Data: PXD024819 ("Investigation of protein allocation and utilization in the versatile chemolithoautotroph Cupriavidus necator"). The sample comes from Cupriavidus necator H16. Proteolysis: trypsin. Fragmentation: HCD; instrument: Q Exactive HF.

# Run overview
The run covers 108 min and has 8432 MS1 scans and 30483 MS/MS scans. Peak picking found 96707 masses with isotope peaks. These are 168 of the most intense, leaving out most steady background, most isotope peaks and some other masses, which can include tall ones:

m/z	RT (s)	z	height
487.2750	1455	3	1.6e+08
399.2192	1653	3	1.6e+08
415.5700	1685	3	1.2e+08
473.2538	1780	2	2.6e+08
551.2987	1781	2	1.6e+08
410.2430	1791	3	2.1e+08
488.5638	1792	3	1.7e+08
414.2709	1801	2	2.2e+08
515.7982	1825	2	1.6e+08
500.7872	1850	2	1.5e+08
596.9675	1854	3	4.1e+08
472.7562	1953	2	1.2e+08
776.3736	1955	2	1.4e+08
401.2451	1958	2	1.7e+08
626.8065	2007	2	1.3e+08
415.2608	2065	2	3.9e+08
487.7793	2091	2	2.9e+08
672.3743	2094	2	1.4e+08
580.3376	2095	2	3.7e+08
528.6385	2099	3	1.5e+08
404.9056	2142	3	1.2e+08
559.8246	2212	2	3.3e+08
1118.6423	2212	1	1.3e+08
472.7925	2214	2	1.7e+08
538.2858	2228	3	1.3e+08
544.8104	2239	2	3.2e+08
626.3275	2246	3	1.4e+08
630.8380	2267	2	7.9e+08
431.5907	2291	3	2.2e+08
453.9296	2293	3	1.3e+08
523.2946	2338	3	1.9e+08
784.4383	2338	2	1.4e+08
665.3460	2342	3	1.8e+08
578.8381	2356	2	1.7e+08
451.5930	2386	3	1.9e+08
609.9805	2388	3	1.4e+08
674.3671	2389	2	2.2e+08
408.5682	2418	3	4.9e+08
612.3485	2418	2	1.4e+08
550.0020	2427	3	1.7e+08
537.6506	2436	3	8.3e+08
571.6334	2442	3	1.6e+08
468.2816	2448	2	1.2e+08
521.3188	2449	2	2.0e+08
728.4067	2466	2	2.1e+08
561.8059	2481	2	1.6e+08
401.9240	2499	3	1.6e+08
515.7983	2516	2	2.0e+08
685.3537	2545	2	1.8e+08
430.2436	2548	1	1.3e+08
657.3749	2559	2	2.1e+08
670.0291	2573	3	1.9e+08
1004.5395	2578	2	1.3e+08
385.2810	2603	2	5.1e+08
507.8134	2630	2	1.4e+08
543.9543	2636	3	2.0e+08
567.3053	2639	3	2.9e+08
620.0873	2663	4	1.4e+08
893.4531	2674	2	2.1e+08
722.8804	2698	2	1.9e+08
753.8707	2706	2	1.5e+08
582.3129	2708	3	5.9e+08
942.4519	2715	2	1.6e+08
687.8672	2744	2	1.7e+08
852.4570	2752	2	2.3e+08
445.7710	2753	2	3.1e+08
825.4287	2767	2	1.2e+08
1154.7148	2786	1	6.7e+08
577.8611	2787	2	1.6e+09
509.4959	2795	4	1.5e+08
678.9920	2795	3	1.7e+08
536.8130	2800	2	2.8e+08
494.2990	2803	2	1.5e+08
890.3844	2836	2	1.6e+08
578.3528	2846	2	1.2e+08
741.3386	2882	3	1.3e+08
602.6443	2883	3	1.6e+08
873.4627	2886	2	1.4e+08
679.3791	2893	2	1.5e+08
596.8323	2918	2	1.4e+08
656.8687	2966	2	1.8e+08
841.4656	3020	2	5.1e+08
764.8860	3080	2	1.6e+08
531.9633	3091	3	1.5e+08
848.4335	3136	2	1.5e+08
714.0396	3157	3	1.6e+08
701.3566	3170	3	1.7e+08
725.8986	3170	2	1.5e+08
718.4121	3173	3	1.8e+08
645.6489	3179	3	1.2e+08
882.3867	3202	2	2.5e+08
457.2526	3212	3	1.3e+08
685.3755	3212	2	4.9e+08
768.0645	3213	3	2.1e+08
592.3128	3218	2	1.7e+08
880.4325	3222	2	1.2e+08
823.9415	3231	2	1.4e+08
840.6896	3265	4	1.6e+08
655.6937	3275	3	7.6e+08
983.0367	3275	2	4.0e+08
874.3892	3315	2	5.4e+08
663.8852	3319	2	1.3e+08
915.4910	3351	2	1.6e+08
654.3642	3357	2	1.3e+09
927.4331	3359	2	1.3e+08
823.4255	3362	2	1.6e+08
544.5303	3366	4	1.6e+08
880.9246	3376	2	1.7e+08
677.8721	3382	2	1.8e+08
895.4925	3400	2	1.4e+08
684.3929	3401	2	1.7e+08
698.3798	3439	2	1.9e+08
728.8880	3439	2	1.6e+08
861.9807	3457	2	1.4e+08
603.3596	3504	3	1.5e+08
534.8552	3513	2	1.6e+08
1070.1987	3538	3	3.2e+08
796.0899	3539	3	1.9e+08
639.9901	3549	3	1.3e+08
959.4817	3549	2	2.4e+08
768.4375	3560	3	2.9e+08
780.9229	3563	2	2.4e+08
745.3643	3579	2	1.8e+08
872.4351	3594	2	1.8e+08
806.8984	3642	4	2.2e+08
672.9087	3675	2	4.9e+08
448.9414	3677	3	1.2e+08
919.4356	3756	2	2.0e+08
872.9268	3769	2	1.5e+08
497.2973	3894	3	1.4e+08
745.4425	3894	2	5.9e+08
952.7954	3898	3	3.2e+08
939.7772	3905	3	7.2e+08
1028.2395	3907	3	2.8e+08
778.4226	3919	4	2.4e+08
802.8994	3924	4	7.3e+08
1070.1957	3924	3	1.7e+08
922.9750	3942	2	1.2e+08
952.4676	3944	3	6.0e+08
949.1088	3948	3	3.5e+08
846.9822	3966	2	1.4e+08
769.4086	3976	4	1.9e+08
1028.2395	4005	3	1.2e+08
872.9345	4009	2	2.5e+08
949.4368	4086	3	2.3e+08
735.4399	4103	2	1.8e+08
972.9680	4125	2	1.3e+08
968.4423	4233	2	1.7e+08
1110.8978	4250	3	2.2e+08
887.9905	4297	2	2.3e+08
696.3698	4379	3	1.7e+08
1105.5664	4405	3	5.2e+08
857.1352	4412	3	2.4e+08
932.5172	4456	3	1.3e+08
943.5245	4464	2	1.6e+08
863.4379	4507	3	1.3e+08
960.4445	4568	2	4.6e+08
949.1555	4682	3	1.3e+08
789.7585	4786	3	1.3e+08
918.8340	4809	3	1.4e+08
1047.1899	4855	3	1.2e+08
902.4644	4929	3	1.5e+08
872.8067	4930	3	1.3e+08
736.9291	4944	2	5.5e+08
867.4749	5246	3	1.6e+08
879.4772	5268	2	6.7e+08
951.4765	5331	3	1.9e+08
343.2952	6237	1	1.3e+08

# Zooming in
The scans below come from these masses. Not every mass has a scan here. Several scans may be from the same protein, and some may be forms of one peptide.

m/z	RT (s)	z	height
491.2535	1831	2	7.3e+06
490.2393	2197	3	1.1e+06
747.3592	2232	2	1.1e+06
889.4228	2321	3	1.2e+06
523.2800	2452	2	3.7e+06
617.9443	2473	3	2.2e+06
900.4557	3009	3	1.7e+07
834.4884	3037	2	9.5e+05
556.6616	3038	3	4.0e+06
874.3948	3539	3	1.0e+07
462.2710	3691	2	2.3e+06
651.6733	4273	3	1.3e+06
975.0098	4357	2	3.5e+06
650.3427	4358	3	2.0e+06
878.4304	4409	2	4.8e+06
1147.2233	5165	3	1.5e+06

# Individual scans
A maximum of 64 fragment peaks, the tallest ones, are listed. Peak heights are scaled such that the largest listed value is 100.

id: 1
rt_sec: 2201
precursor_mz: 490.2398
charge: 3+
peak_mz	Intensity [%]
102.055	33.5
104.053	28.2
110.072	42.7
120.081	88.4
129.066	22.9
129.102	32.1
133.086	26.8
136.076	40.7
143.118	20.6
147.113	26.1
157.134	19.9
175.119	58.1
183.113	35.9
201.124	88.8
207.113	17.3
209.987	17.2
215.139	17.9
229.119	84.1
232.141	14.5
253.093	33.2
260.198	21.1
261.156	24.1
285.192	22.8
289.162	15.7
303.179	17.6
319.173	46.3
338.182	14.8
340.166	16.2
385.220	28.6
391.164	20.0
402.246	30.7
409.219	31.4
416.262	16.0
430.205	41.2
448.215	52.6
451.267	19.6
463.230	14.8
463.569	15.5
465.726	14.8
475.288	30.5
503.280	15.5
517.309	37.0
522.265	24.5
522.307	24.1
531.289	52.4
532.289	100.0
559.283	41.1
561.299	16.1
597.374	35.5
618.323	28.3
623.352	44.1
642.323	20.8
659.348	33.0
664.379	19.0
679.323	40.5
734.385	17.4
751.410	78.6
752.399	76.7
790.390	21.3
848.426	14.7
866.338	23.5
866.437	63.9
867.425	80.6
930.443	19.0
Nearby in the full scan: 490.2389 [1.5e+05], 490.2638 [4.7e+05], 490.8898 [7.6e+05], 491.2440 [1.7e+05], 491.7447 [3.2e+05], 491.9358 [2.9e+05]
Putative peptide: RLDFM(ox)MQELNR (prob. 99%)
Source protein: Stress-induced protein (H16_A0952, Q0KD24)
Marked peaks: {"y(1)": 175.119, "y(2)": 289.162, "y(3)": 402.246, "y(4)": 531.289, "y(5)": 659.348, "y(6)": 790.390, "b(3)": 385.220, "b(4)": 532.289, "b(5)": 679.323, "b(5)^2": 340.166, "y(5)-17": 642.323, "immonium E": 102.055, "immonium M": 104.053, "immonium F": 120.081}
Likely co-fragmented peptide: LDETISFR/2 at m/z 490.76, with b(2) 229.119, y(3) 409.219, y(4) 522.307, y(5) 623.352, y(6) 752.399, y(7) 867.425

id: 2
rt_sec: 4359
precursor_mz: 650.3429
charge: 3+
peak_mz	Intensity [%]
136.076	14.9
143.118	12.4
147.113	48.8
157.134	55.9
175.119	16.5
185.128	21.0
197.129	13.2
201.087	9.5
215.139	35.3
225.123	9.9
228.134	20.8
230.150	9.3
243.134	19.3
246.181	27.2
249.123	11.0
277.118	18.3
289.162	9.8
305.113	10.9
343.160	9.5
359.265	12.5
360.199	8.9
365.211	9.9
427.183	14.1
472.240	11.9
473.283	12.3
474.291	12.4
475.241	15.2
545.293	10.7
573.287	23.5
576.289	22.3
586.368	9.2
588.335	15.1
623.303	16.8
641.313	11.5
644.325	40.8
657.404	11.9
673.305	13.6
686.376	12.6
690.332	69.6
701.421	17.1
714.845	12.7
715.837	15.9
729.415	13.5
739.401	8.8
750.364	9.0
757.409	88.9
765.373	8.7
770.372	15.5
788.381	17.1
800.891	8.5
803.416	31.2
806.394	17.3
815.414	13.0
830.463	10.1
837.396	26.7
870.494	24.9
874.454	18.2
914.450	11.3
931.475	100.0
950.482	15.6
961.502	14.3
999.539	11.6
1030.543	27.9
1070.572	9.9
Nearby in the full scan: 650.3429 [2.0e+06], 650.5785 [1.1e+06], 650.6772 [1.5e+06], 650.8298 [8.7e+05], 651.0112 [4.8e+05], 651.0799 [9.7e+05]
Putative peptide: ELSDLTFLVGAINTWNR (prob. 99%)
Source protein: Carboxymuconolactone decarboxylase family protein (H16_B1405, Q0K1D0)
Marked peaks: {"y(1)": 175.119, "y(2)": 289.162, "y(3)": 475.241, "y(4)": 576.289, "y(5)": 690.332, "y(6)": 803.416, "y(7)": 874.454, "y(8)": 931.475, "y(9)": 1030.543, "b(2)": 243.134, "b(7)": 806.394, "y(5)-17": 673.305, "y(8)-17": 914.450, "b(2)-18": 225.123, "b(4)-18": 427.183, "b(6)-18": 641.313, "b(7)-18": 788.381, "a(2)": 215.139, "int. VGA": 228.134}

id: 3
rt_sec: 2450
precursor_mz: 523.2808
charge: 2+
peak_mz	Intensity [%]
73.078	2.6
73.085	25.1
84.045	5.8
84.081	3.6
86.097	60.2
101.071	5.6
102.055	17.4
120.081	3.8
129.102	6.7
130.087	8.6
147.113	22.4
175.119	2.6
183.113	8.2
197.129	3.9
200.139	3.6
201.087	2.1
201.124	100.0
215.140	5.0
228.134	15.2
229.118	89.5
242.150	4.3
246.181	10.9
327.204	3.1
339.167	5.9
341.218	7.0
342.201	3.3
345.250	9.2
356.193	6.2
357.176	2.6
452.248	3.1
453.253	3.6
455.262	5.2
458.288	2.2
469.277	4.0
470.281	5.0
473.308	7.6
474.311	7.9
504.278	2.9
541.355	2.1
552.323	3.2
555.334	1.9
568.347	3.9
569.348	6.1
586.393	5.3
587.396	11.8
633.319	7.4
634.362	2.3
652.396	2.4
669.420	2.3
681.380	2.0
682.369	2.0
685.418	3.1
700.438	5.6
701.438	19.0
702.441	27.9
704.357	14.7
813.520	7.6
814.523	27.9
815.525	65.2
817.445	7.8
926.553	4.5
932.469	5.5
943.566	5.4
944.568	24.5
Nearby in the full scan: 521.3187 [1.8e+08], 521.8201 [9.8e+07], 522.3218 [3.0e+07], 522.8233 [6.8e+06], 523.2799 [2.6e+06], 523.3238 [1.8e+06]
Putative peptide: IDIAEELSR (prob. 99%)
Source protein: Stress-induced protein (H16_A0952, Q0KD24)
Marked peaks: {"y(1)": 175.119, "y(4)": 504.278, "y(5)": 633.319, "y(6)": 704.357, "y(7)": 817.445, "y(8)": 932.469, "b(2)": 229.118, "b(3)": 342.201, "a(2)": 201.124, "immonium E-18": 84.045, "immonium L/I": 86.097, "immonium E": 102.055}

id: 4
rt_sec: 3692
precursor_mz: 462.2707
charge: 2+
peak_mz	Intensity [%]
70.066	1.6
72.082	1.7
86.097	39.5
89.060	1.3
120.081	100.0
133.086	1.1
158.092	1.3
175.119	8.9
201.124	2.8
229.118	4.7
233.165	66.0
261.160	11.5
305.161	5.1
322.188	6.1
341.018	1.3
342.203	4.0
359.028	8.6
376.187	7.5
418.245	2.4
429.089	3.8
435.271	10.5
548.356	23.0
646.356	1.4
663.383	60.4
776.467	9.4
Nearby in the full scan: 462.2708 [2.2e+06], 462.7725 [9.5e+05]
Putative peptide: FLDLLFR (prob. 99%)
Source protein: Stress-induced protein (H16_A0952, Q0KD24)
Marked peaks: {"y(1)": 175.119, "y(2)": 322.188, "y(3)": 435.271, "y(4)": 548.356, "y(5)": 663.383, "y(6)": 776.467, "b(2)": 261.160, "b(3)": 376.187, "y(1)-17": 158.092, "y(2)-17": 305.161, "y(3)-17": 418.245, "y(5)-17": 646.356, "a(2)": 233.165, "int. LD-28": 201.124, "int. LD": 229.118, "int. LDL": 342.203, "immonium L/I": 86.097, "immonium F": 120.081}

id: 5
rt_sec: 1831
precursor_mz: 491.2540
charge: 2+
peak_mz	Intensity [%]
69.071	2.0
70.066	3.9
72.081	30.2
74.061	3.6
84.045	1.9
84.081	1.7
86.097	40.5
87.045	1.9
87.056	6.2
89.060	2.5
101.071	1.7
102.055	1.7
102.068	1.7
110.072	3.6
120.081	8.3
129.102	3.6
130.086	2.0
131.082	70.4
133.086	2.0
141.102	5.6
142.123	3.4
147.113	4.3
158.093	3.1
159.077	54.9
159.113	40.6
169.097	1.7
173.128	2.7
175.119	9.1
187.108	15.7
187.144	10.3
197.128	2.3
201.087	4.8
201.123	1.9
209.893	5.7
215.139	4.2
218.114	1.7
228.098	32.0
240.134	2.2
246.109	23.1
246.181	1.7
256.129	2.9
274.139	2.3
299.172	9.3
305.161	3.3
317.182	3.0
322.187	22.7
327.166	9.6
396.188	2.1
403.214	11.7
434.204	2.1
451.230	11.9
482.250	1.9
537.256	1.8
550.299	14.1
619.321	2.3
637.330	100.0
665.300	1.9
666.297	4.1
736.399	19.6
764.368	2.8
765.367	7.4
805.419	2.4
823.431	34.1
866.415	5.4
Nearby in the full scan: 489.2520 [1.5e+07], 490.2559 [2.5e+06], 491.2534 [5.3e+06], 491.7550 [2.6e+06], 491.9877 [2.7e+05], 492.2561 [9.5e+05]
Putative peptide: SASVSVEFR (prob. 99%)
Source protein: Stress-induced protein (H16_A0952, Q0KD24)
Marked peaks: {"y(1)": 175.119, "y(2)": 322.187, "y(3)": 451.230, "y(4)": 550.299, "y(5)": 637.330, "y(6)": 736.399, "y(7)": 823.431, "b(2)": 159.077, "b(3)": 246.109, "y(1)-17": 158.093, "y(2)-17": 305.161, "y(3)-17": 434.204, "y(5)-18": 619.321, "y(7)-18": 805.419, "y(7)-18^2": 403.214, "b(3)-18": 228.098, "b(4)-18": 327.166, "a(2)": 131.082, "a(3)": 218.114, "p-18^2": 482.250, "int. SV-28": 159.113, "int. SV-18": 169.097, "int. SV": 187.108, "int. SVS-18": 256.129, "int. SVS": 274.139, "immonium V": 72.081, "immonium E-18": 84.045, "immonium E": 102.055, "immonium F": 120.081}

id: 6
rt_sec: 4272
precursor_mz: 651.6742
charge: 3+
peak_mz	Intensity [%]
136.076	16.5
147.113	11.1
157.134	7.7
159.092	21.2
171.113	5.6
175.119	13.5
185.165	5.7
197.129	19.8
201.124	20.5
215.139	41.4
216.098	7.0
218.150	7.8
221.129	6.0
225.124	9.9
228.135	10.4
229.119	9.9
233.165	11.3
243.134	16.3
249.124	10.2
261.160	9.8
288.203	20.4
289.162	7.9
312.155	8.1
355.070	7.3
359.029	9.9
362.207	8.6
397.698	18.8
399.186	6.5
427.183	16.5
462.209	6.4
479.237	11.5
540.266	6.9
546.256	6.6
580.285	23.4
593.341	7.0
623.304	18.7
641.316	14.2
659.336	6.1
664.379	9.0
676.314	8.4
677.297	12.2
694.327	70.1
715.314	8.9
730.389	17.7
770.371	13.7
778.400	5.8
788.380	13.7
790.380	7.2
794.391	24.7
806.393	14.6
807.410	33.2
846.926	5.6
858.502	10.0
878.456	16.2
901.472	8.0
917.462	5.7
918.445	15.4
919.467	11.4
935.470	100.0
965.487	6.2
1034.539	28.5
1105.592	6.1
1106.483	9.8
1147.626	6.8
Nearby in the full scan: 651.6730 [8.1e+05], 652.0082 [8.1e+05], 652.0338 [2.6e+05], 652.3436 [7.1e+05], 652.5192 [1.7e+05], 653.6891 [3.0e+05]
Against scan 2, this peptide measures about 3.99 Da heavier. The peaks in common include scan 2's b(2), b(7), y(1) and y(2). Moved by the same mass: that scan's y(3) to 479.237, y(4) to 580.285, y(5) to 694.327, y(6) to 807.410, y(7) to 878.456.
Putative peptide: ELSDLTFLVGAINTW(kyn)NR (prob. 90%)
Source protein: Carboxymuconolactone decarboxylase family protein (H16_B1405, Q0K1D0)
Marked peaks: {"y(1)": 175.119, "y(2)": 289.162, "y(3)": 479.237, "y(4)": 580.285, "y(5)": 694.327, "y(6)": 807.410, "y(7)": 878.456, "y(8)": 935.470, "y(9)": 1034.539, "y(10)": 1147.626, "b(2)": 243.134, "b(7)": 806.393, "y(3)-17": 462.209, "y(5)-18": 676.314, "y(5)-17": 677.297, "y(6)-17": 790.380, "y(8)-18": 917.462, "y(8)-17": 918.445, "b(2)-18": 225.124, "b(3)-18": 312.155, "b(4)-18": 427.183, "b(5)-18": 540.266, "b(6)-18": 641.316, "b(7)-18": 788.380, "b(8)-18": 901.472, "a(2)": 215.139, "a(7)": 778.400, "int. LS": 201.124, "int. NT": 216.098, "int. TF-28": 221.129, "int. IN": 228.135, "int. DL": 229.119, "int. FL-28": 233.165, "int. TF": 249.124, "int. FL": 261.160, "int. LTF": 362.207, "immonium W": 159.092}

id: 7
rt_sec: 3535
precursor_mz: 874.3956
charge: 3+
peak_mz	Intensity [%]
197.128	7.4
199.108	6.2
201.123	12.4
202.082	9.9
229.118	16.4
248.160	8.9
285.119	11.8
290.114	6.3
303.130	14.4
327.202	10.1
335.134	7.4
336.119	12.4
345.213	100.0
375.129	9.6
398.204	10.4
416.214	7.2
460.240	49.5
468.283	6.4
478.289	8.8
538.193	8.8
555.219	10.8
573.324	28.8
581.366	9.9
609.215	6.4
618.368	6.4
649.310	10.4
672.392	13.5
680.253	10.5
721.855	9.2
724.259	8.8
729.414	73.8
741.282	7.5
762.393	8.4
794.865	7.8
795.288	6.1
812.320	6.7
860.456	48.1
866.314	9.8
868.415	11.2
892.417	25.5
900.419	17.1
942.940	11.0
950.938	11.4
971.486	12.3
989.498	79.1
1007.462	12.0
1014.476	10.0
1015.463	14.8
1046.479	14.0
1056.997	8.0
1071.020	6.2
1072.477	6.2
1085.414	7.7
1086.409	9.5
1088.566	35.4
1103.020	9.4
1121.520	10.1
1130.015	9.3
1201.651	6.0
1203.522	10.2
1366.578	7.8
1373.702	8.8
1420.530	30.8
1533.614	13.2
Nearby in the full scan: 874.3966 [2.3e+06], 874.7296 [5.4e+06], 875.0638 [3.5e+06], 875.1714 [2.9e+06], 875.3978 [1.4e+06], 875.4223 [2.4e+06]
Putative peptide: unknown

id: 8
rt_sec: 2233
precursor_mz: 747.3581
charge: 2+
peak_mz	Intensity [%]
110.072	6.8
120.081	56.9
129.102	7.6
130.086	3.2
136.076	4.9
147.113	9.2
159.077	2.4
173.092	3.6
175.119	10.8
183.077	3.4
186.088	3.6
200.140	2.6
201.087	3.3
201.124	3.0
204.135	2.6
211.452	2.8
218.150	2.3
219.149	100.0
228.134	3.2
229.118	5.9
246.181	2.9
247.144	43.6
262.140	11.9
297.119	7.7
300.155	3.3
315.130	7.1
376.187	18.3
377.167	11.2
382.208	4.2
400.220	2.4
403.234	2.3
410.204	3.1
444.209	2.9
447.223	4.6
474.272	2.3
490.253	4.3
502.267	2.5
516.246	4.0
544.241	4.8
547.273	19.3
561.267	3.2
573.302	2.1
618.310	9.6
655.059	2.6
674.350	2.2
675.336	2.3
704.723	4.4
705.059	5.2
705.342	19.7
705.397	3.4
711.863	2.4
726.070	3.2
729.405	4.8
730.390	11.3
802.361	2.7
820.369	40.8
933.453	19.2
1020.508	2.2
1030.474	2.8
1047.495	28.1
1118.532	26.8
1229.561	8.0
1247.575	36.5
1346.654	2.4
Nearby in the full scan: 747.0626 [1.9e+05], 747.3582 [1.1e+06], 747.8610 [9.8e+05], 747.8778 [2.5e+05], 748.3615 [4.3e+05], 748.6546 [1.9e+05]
Putative peptide: FVEANIDSAGLDDK (prob. 99%)
Source protein: Beta-lactamase (ampC1, Q0K1N3)
Marked peaks: {"y(1)": 147.113, "y(2)": 262.140, "y(3)": 377.167, "y(4)": 490.253, "y(5)": 547.273, "y(6)": 618.310, "y(7)": 705.342, "y(8)": 820.369, "y(9)": 933.453, "y(10)": 1047.495, "y(11)": 1118.532, "y(12)": 1247.575, "y(13)": 1346.654, "b(2)": 247.144, "b(3)": 376.187, "b(4)": 447.223, "b(5)": 561.267, "b(6)": 674.350, "y(1)-18": 129.102, "y(1)-17": 130.086, "y(8)-18": 802.361, "y(10)-17": 1030.474, "y(12)-18": 1229.561, "b(5)-17": 544.241, "a(2)": 219.149, "int. SA": 159.077, "int. EA-28": 173.092, "int. EA-18": 183.077, "int. AN": 186.088, "int. NI-28": 200.140, "int. EA": 201.087, "int. VE-28": 201.124, "int. NI": 228.134, "int. VE": 229.118, "int. EAN-18": 297.119, "int. VEA": 300.155, "int. EAN": 315.130, "immonium F": 120.081}

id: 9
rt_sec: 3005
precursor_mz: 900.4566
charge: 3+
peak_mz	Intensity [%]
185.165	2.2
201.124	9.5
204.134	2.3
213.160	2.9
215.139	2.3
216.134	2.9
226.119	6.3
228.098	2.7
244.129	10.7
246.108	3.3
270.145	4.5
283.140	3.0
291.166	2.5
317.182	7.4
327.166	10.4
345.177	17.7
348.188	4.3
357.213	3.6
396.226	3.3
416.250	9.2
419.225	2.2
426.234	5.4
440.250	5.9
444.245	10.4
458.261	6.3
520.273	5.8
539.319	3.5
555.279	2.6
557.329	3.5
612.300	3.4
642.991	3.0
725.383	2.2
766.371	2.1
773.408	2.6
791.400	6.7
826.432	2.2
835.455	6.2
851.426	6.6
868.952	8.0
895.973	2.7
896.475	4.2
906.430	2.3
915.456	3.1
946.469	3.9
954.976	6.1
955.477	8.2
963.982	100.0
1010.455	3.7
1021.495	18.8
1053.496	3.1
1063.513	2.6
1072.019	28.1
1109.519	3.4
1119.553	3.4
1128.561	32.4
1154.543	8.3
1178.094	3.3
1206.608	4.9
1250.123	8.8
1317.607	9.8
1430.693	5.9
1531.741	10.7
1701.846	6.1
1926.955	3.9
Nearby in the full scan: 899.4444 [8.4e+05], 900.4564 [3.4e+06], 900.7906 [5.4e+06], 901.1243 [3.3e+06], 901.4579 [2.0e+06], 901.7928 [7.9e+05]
Putative peptide: VTSGVLTDPQGLTLYTFDRDTAGSGK (prob. 99%)
Source protein: Lipoprotein (E6A55_17595, A0AAE5ZG54)
Marked peaks: {"y(2)": 204.134, "y(3)": 291.166, "y(4)": 348.188, "y(5)": 419.225, "y(6)": 520.273, "y(8)": 791.400, "y(9)": 906.430, "y(10)": 1053.496, "y(11)": 1154.543, "y(12)": 1317.607, "y(13)": 1430.693, "y(14)": 1531.741, "y(14)^2": 766.371, "y(16)": 1701.846, "y(16)^2": 851.426, "y(17)^2": 915.456, "y(18)": 1926.955, "y(18)^2": 963.982, "y(19)^2": 1021.495, "y(20)^2": 1072.019, "y(21)^2": 1128.561, "y(22)^2": 1178.094, "y(23)^2": 1206.608, "y(24)^2": 1250.123, "b(2)": 201.124, "b(4)": 345.177, "b(5)": 444.245, "b(6)": 557.329, "b(8)": 773.408, "y(18)-18^2": 954.976, "y(18)-17^2": 955.477, "y(20)-17^2": 1063.513, "y(21)-18^2": 1119.553, "b(3)-18": 270.145, "b(4)-18": 327.166, "b(5)-18": 426.234, "b(6)-18": 539.319, "a(4)": 317.182, "a(5)": 416.250, "int. VL-28": 185.165, "int. VL": 213.160, "int. LT": 215.139, "int. PQ": 226.119, "int. TSG-18": 228.098, "int. SGV": 244.129, "int. TSG": 246.108, "int. PQG": 283.140, "int. SGVL": 357.213, "int. PQGL": 396.226}

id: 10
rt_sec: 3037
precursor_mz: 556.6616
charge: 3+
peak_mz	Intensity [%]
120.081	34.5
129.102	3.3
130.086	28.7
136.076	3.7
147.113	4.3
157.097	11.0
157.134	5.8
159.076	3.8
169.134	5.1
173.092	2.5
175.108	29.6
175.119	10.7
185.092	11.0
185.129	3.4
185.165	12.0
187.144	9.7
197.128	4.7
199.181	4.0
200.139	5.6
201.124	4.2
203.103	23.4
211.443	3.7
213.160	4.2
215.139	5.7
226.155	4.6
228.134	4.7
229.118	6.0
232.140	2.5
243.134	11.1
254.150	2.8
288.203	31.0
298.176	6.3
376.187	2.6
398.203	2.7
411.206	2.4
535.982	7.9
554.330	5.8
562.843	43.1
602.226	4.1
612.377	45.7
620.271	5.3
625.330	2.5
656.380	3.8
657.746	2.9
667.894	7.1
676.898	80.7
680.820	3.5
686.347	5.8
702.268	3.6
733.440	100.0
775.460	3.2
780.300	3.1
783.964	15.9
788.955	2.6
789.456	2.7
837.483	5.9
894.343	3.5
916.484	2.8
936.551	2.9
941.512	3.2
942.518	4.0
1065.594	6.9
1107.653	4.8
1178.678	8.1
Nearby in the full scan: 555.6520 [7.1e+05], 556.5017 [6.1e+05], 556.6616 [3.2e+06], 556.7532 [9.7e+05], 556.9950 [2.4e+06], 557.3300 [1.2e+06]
Putative peptide: TTIEVPIRELVEIR (prob. 99%)
Source protein: Carboxymuconolactone decarboxylase family protein (H16_B1405, Q0K1D0)
Marked peaks: {"y(1)": 175.119, "y(2)": 288.203, "y(9)^2": 562.843, "y(10)^2": 612.377, "y(11)^2": 676.898, "y(12)^2": 733.440, "y(13)^2": 783.964, "b(2)": 203.103, "y(9)-17": 1107.653, "y(9)-17^2": 554.330, "y(11)-18^2": 667.894, "b(2)-18": 185.092, "b(3)-18": 298.176, "a(2)": 175.108, "int. VP-28": 169.134, "int. LV-28": 185.165, "int. TI-28": 187.144, "int. VP": 197.128, "int. EV-28": 201.124, "int. LV": 213.160, "int. TI": 215.139, "int. EV": 229.118, "int. IE": 243.134}

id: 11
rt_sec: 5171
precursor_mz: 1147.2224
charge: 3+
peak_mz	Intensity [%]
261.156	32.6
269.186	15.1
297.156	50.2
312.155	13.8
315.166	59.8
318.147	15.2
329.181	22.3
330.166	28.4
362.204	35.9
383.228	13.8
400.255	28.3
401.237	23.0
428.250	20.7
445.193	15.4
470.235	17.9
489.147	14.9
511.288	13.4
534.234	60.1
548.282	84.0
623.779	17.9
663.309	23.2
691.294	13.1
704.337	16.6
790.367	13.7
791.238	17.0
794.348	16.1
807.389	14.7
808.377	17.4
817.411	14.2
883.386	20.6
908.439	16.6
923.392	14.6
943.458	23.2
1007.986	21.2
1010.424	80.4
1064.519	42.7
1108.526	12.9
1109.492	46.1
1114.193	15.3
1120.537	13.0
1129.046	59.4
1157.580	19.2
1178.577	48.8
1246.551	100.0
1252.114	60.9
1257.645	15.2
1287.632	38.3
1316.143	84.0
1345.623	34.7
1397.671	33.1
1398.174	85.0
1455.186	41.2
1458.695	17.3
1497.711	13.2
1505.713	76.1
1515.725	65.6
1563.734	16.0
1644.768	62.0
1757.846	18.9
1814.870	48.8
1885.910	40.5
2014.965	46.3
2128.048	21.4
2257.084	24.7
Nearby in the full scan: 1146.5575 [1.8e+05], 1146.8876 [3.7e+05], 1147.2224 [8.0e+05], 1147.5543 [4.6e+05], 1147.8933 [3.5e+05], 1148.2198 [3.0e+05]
Putative peptide: unassigned

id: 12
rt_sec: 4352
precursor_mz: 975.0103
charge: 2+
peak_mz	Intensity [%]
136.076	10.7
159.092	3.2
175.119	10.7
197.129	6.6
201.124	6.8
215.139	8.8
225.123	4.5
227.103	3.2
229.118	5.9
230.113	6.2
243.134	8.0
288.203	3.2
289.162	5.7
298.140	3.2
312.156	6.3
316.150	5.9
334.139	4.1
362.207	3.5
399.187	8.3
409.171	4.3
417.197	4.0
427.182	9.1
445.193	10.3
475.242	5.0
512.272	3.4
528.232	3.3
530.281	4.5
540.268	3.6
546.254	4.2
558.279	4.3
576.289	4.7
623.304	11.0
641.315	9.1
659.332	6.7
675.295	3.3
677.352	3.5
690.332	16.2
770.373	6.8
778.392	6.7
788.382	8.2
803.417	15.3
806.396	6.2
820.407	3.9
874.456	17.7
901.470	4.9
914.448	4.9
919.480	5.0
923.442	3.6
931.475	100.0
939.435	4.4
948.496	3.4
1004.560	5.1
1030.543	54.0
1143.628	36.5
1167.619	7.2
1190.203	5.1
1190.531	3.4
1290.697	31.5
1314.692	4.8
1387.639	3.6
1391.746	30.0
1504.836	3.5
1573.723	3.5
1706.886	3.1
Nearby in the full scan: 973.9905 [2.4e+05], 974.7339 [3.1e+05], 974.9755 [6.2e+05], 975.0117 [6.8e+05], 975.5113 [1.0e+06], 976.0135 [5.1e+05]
Same neutral mass as scan 2, at another charge and at about the same time. Shared peaks include scan 2's y(2), y(3), y(4), y(5), y(6), y(7), y(8) and y(9).
Putative peptide: ELSDLTFLVGAINTWNR (prob. 99%)
Source protein: Carboxymuconolactone decarboxylase family protein (H16_B1405, Q0K1D0)
Marked peaks: {"y(1)": 175.119, "y(2)": 289.162, "y(3)": 475.242, "y(4)": 576.289, "y(5)": 690.332, "y(6)": 803.417, "y(7)": 874.456, "y(8)": 931.475, "y(9)": 1030.543, "y(10)": 1143.628, "y(11)": 1290.697, "y(12)": 1391.746, "y(13)": 1504.836, "y(15)": 1706.886, "b(2)": 243.134, "b(4)": 445.193, "b(5)": 558.279, "b(7)": 806.396, "b(8)": 919.480, "y(8)-17": 914.448, "b(2)-18": 225.123, "b(3)-18": 312.156, "b(4)-18": 427.182, "b(5)-18": 540.268, "b(6)-18": 641.315, "b(7)-18": 788.382, "b(8)-18": 901.470, "a(2)": 215.139, "a(4)": 417.197, "a(5)": 530.281, "int. LS": 201.124, "int. DL": 229.118, "int. LSD-18": 298.140, "int. LSD": 316.150, "int. LTF": 362.207, "immonium W": 159.092}

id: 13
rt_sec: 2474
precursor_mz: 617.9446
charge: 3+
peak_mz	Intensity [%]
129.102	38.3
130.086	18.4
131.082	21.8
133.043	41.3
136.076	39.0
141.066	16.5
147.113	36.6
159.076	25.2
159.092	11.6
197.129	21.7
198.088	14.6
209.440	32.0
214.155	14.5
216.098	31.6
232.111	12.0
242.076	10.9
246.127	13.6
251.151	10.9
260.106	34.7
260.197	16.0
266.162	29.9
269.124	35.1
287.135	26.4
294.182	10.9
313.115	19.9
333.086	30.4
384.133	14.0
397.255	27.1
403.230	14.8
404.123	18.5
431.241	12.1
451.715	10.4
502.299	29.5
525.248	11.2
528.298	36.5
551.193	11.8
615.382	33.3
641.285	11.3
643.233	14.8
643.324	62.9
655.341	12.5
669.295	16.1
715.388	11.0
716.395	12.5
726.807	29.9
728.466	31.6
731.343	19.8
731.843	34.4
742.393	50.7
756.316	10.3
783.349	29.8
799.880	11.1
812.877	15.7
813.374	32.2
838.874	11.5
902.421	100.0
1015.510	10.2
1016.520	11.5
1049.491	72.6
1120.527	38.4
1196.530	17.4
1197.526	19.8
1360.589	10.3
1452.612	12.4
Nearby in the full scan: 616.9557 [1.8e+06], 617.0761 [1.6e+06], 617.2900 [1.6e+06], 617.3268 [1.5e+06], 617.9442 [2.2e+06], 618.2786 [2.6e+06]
Putative peptide: ASQLN(deam)GC(cam)AFC(cam)VDMHIK (prob. 99%)
Source protein: Carboxymuconolactone decarboxylase family protein (H16_B1405, Q0K1D0)
Marked peaks: {"y(1)": 147.113, "y(2)": 260.197, "y(3)": 397.255, "y(4)": 528.298, "y(5)": 643.324, "y(6)": 742.393, "y(7)": 902.421, "y(7)^2": 451.715, "y(8)": 1049.491, "y(8)^2": 525.248, "y(9)": 1120.527, "y(11)^2": 669.295, "y(12)": 1452.612, "y(12)^2": 726.807, "y(13)^2": 783.349, "b(2)": 159.076, "b(3)": 287.135, "y(1)-18": 129.102, "y(1)-17": 130.086, "b(2)-18": 141.066, "b(3)-18": 269.124, "a(2)": 131.082, "int. SQ-18": 198.088, "int. SQ": 216.098, "int. C(cam)V-28": 232.111, "int. HI": 251.151, "int. C(cam)V": 260.106, "int. N(deam)GC(cam)": 333.086, "int. DMH": 384.133, "int. N(deam)GC(cam)A": 404.123, "immonium C(cam)": 133.043}

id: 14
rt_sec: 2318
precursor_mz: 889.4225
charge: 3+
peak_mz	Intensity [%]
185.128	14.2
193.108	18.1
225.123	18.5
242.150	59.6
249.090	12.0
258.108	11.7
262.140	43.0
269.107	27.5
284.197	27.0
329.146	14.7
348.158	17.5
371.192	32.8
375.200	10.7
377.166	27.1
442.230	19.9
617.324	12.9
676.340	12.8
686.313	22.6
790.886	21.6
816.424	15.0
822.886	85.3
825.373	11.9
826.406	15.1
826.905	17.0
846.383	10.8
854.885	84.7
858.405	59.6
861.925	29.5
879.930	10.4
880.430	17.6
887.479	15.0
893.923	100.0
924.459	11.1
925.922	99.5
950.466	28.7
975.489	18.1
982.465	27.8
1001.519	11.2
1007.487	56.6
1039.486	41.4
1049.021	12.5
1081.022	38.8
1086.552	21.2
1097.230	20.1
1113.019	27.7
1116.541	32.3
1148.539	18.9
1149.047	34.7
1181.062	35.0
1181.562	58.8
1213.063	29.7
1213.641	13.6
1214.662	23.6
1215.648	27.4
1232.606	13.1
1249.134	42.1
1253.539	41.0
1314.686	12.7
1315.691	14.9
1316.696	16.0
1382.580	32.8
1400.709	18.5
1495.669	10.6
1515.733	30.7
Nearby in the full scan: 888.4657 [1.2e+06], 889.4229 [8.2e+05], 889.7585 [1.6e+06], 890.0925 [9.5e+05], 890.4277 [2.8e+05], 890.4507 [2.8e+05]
Putative peptide: LQEAFNLAAPTGM(ox)PSM(ox)SRDEIAER (prob. 99%)
Source protein: Stress-induced protein (H16_A0952, Q0KD24)
Marked peaks: {"y(3)": 375.200, "y(5)": 617.324, "y(8)": 975.489, "y(15)^2": 854.885, "y(17)^2": 925.922, "y(18)^2": 982.465, "y(19)^2": 1039.486, "y(20)^2": 1113.019, "y(21)^2": 1148.539, "y(22)^2": 1213.063, "b(2)": 242.150, "b(3)": 371.192, "b(4)": 442.230, "b(7)": 816.424, "y(15)-64^2": 822.886, "y(17)-64^2": 893.923, "y(18)-64^2": 950.466, "y(19)-64^2": 1007.487, "y(20)-64^2": 1081.022, "y(21)-64^2": 1116.541, "y(22)-64^2": 1181.062, "b(2)-17": 225.123, "b(6)-17": 686.313, "int. QEA": 329.146, "int. EAF": 348.158, "y(21)^2 isotope": 1149.047, "y(22)-64^2 isotope": 1181.562}
Likely co-fragmented peptide: LAVIEGDQQTSFDAER/2 at m/z 889.93, with b(2) 185.128, b(3) 284.197, y(7) 825.373, y(11) 1253.539, y(12) 1382.580, y(13) 1495.669

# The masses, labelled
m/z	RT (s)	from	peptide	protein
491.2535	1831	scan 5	SASVSVEFR	Stress-induced protein (Q0KD24)
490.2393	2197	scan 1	RLDFM(ox)MQELNR	Stress-induced protein (Q0KD24)
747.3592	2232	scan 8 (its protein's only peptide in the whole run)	FVEANIDSAGLDDK	ampC1 (rests on one peptide)
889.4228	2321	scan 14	LQEAFNLAAPTGM(ox)PSM(ox)SRDEIAER	Stress-induced protein (Q0KD24)
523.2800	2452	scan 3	IDIAEELSR	Stress-induced protein (Q0KD24)
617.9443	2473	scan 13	ASQLN(deam)GC(cam)AFC(cam)VDMHIK	Carboxymuconolactone decarboxylase family protein (Q0K1D0)
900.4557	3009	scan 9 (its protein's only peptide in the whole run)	VTSGVLTDPQGLTLYTFDRDTAGSGK	Lipoprotein (A0AAE5ZG54) (rests on one peptide)
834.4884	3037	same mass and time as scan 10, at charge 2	TTIEVPIRELVEIR	Carboxymuconolactone decarboxylase family protein (Q0K1D0)
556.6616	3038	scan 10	TTIEVPIRELVEIR	Carboxymuconolactone decarboxylase family protein (Q0K1D0)
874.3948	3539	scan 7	unknown	-
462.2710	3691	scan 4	FLDLLFR	Stress-induced protein (Q0KD24)
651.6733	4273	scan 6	ELSDLTFLVGAINTW(kyn)NR	Carboxymuconolactone decarboxylase family protein (Q0K1D0)
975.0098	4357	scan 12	ELSDLTFLVGAINTWNR	Carboxymuconolactone decarboxylase family protein (Q0K1D0)
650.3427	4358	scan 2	ELSDLTFLVGAINTWNR	Carboxymuconolactone decarboxylase family protein (Q0K1D0)
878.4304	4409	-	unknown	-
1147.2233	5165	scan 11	unknown	-

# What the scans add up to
- Scans 1, 3, 4, 5 and 14: 5 peptides of Stress-induced protein (H16_A0952, Q0KD24). These scans cover residues 28-36, 42-48, 201-224, 236-244 and 265-275 of its 311 residues.
- Scans 2, 6, 10, 12 and 13: 3 peptides of Carboxymuconolactone decarboxylase family protein (H16_B1405, Q0K1D0). These scans cover residues 28-57 and 119-135 of its 159 residues.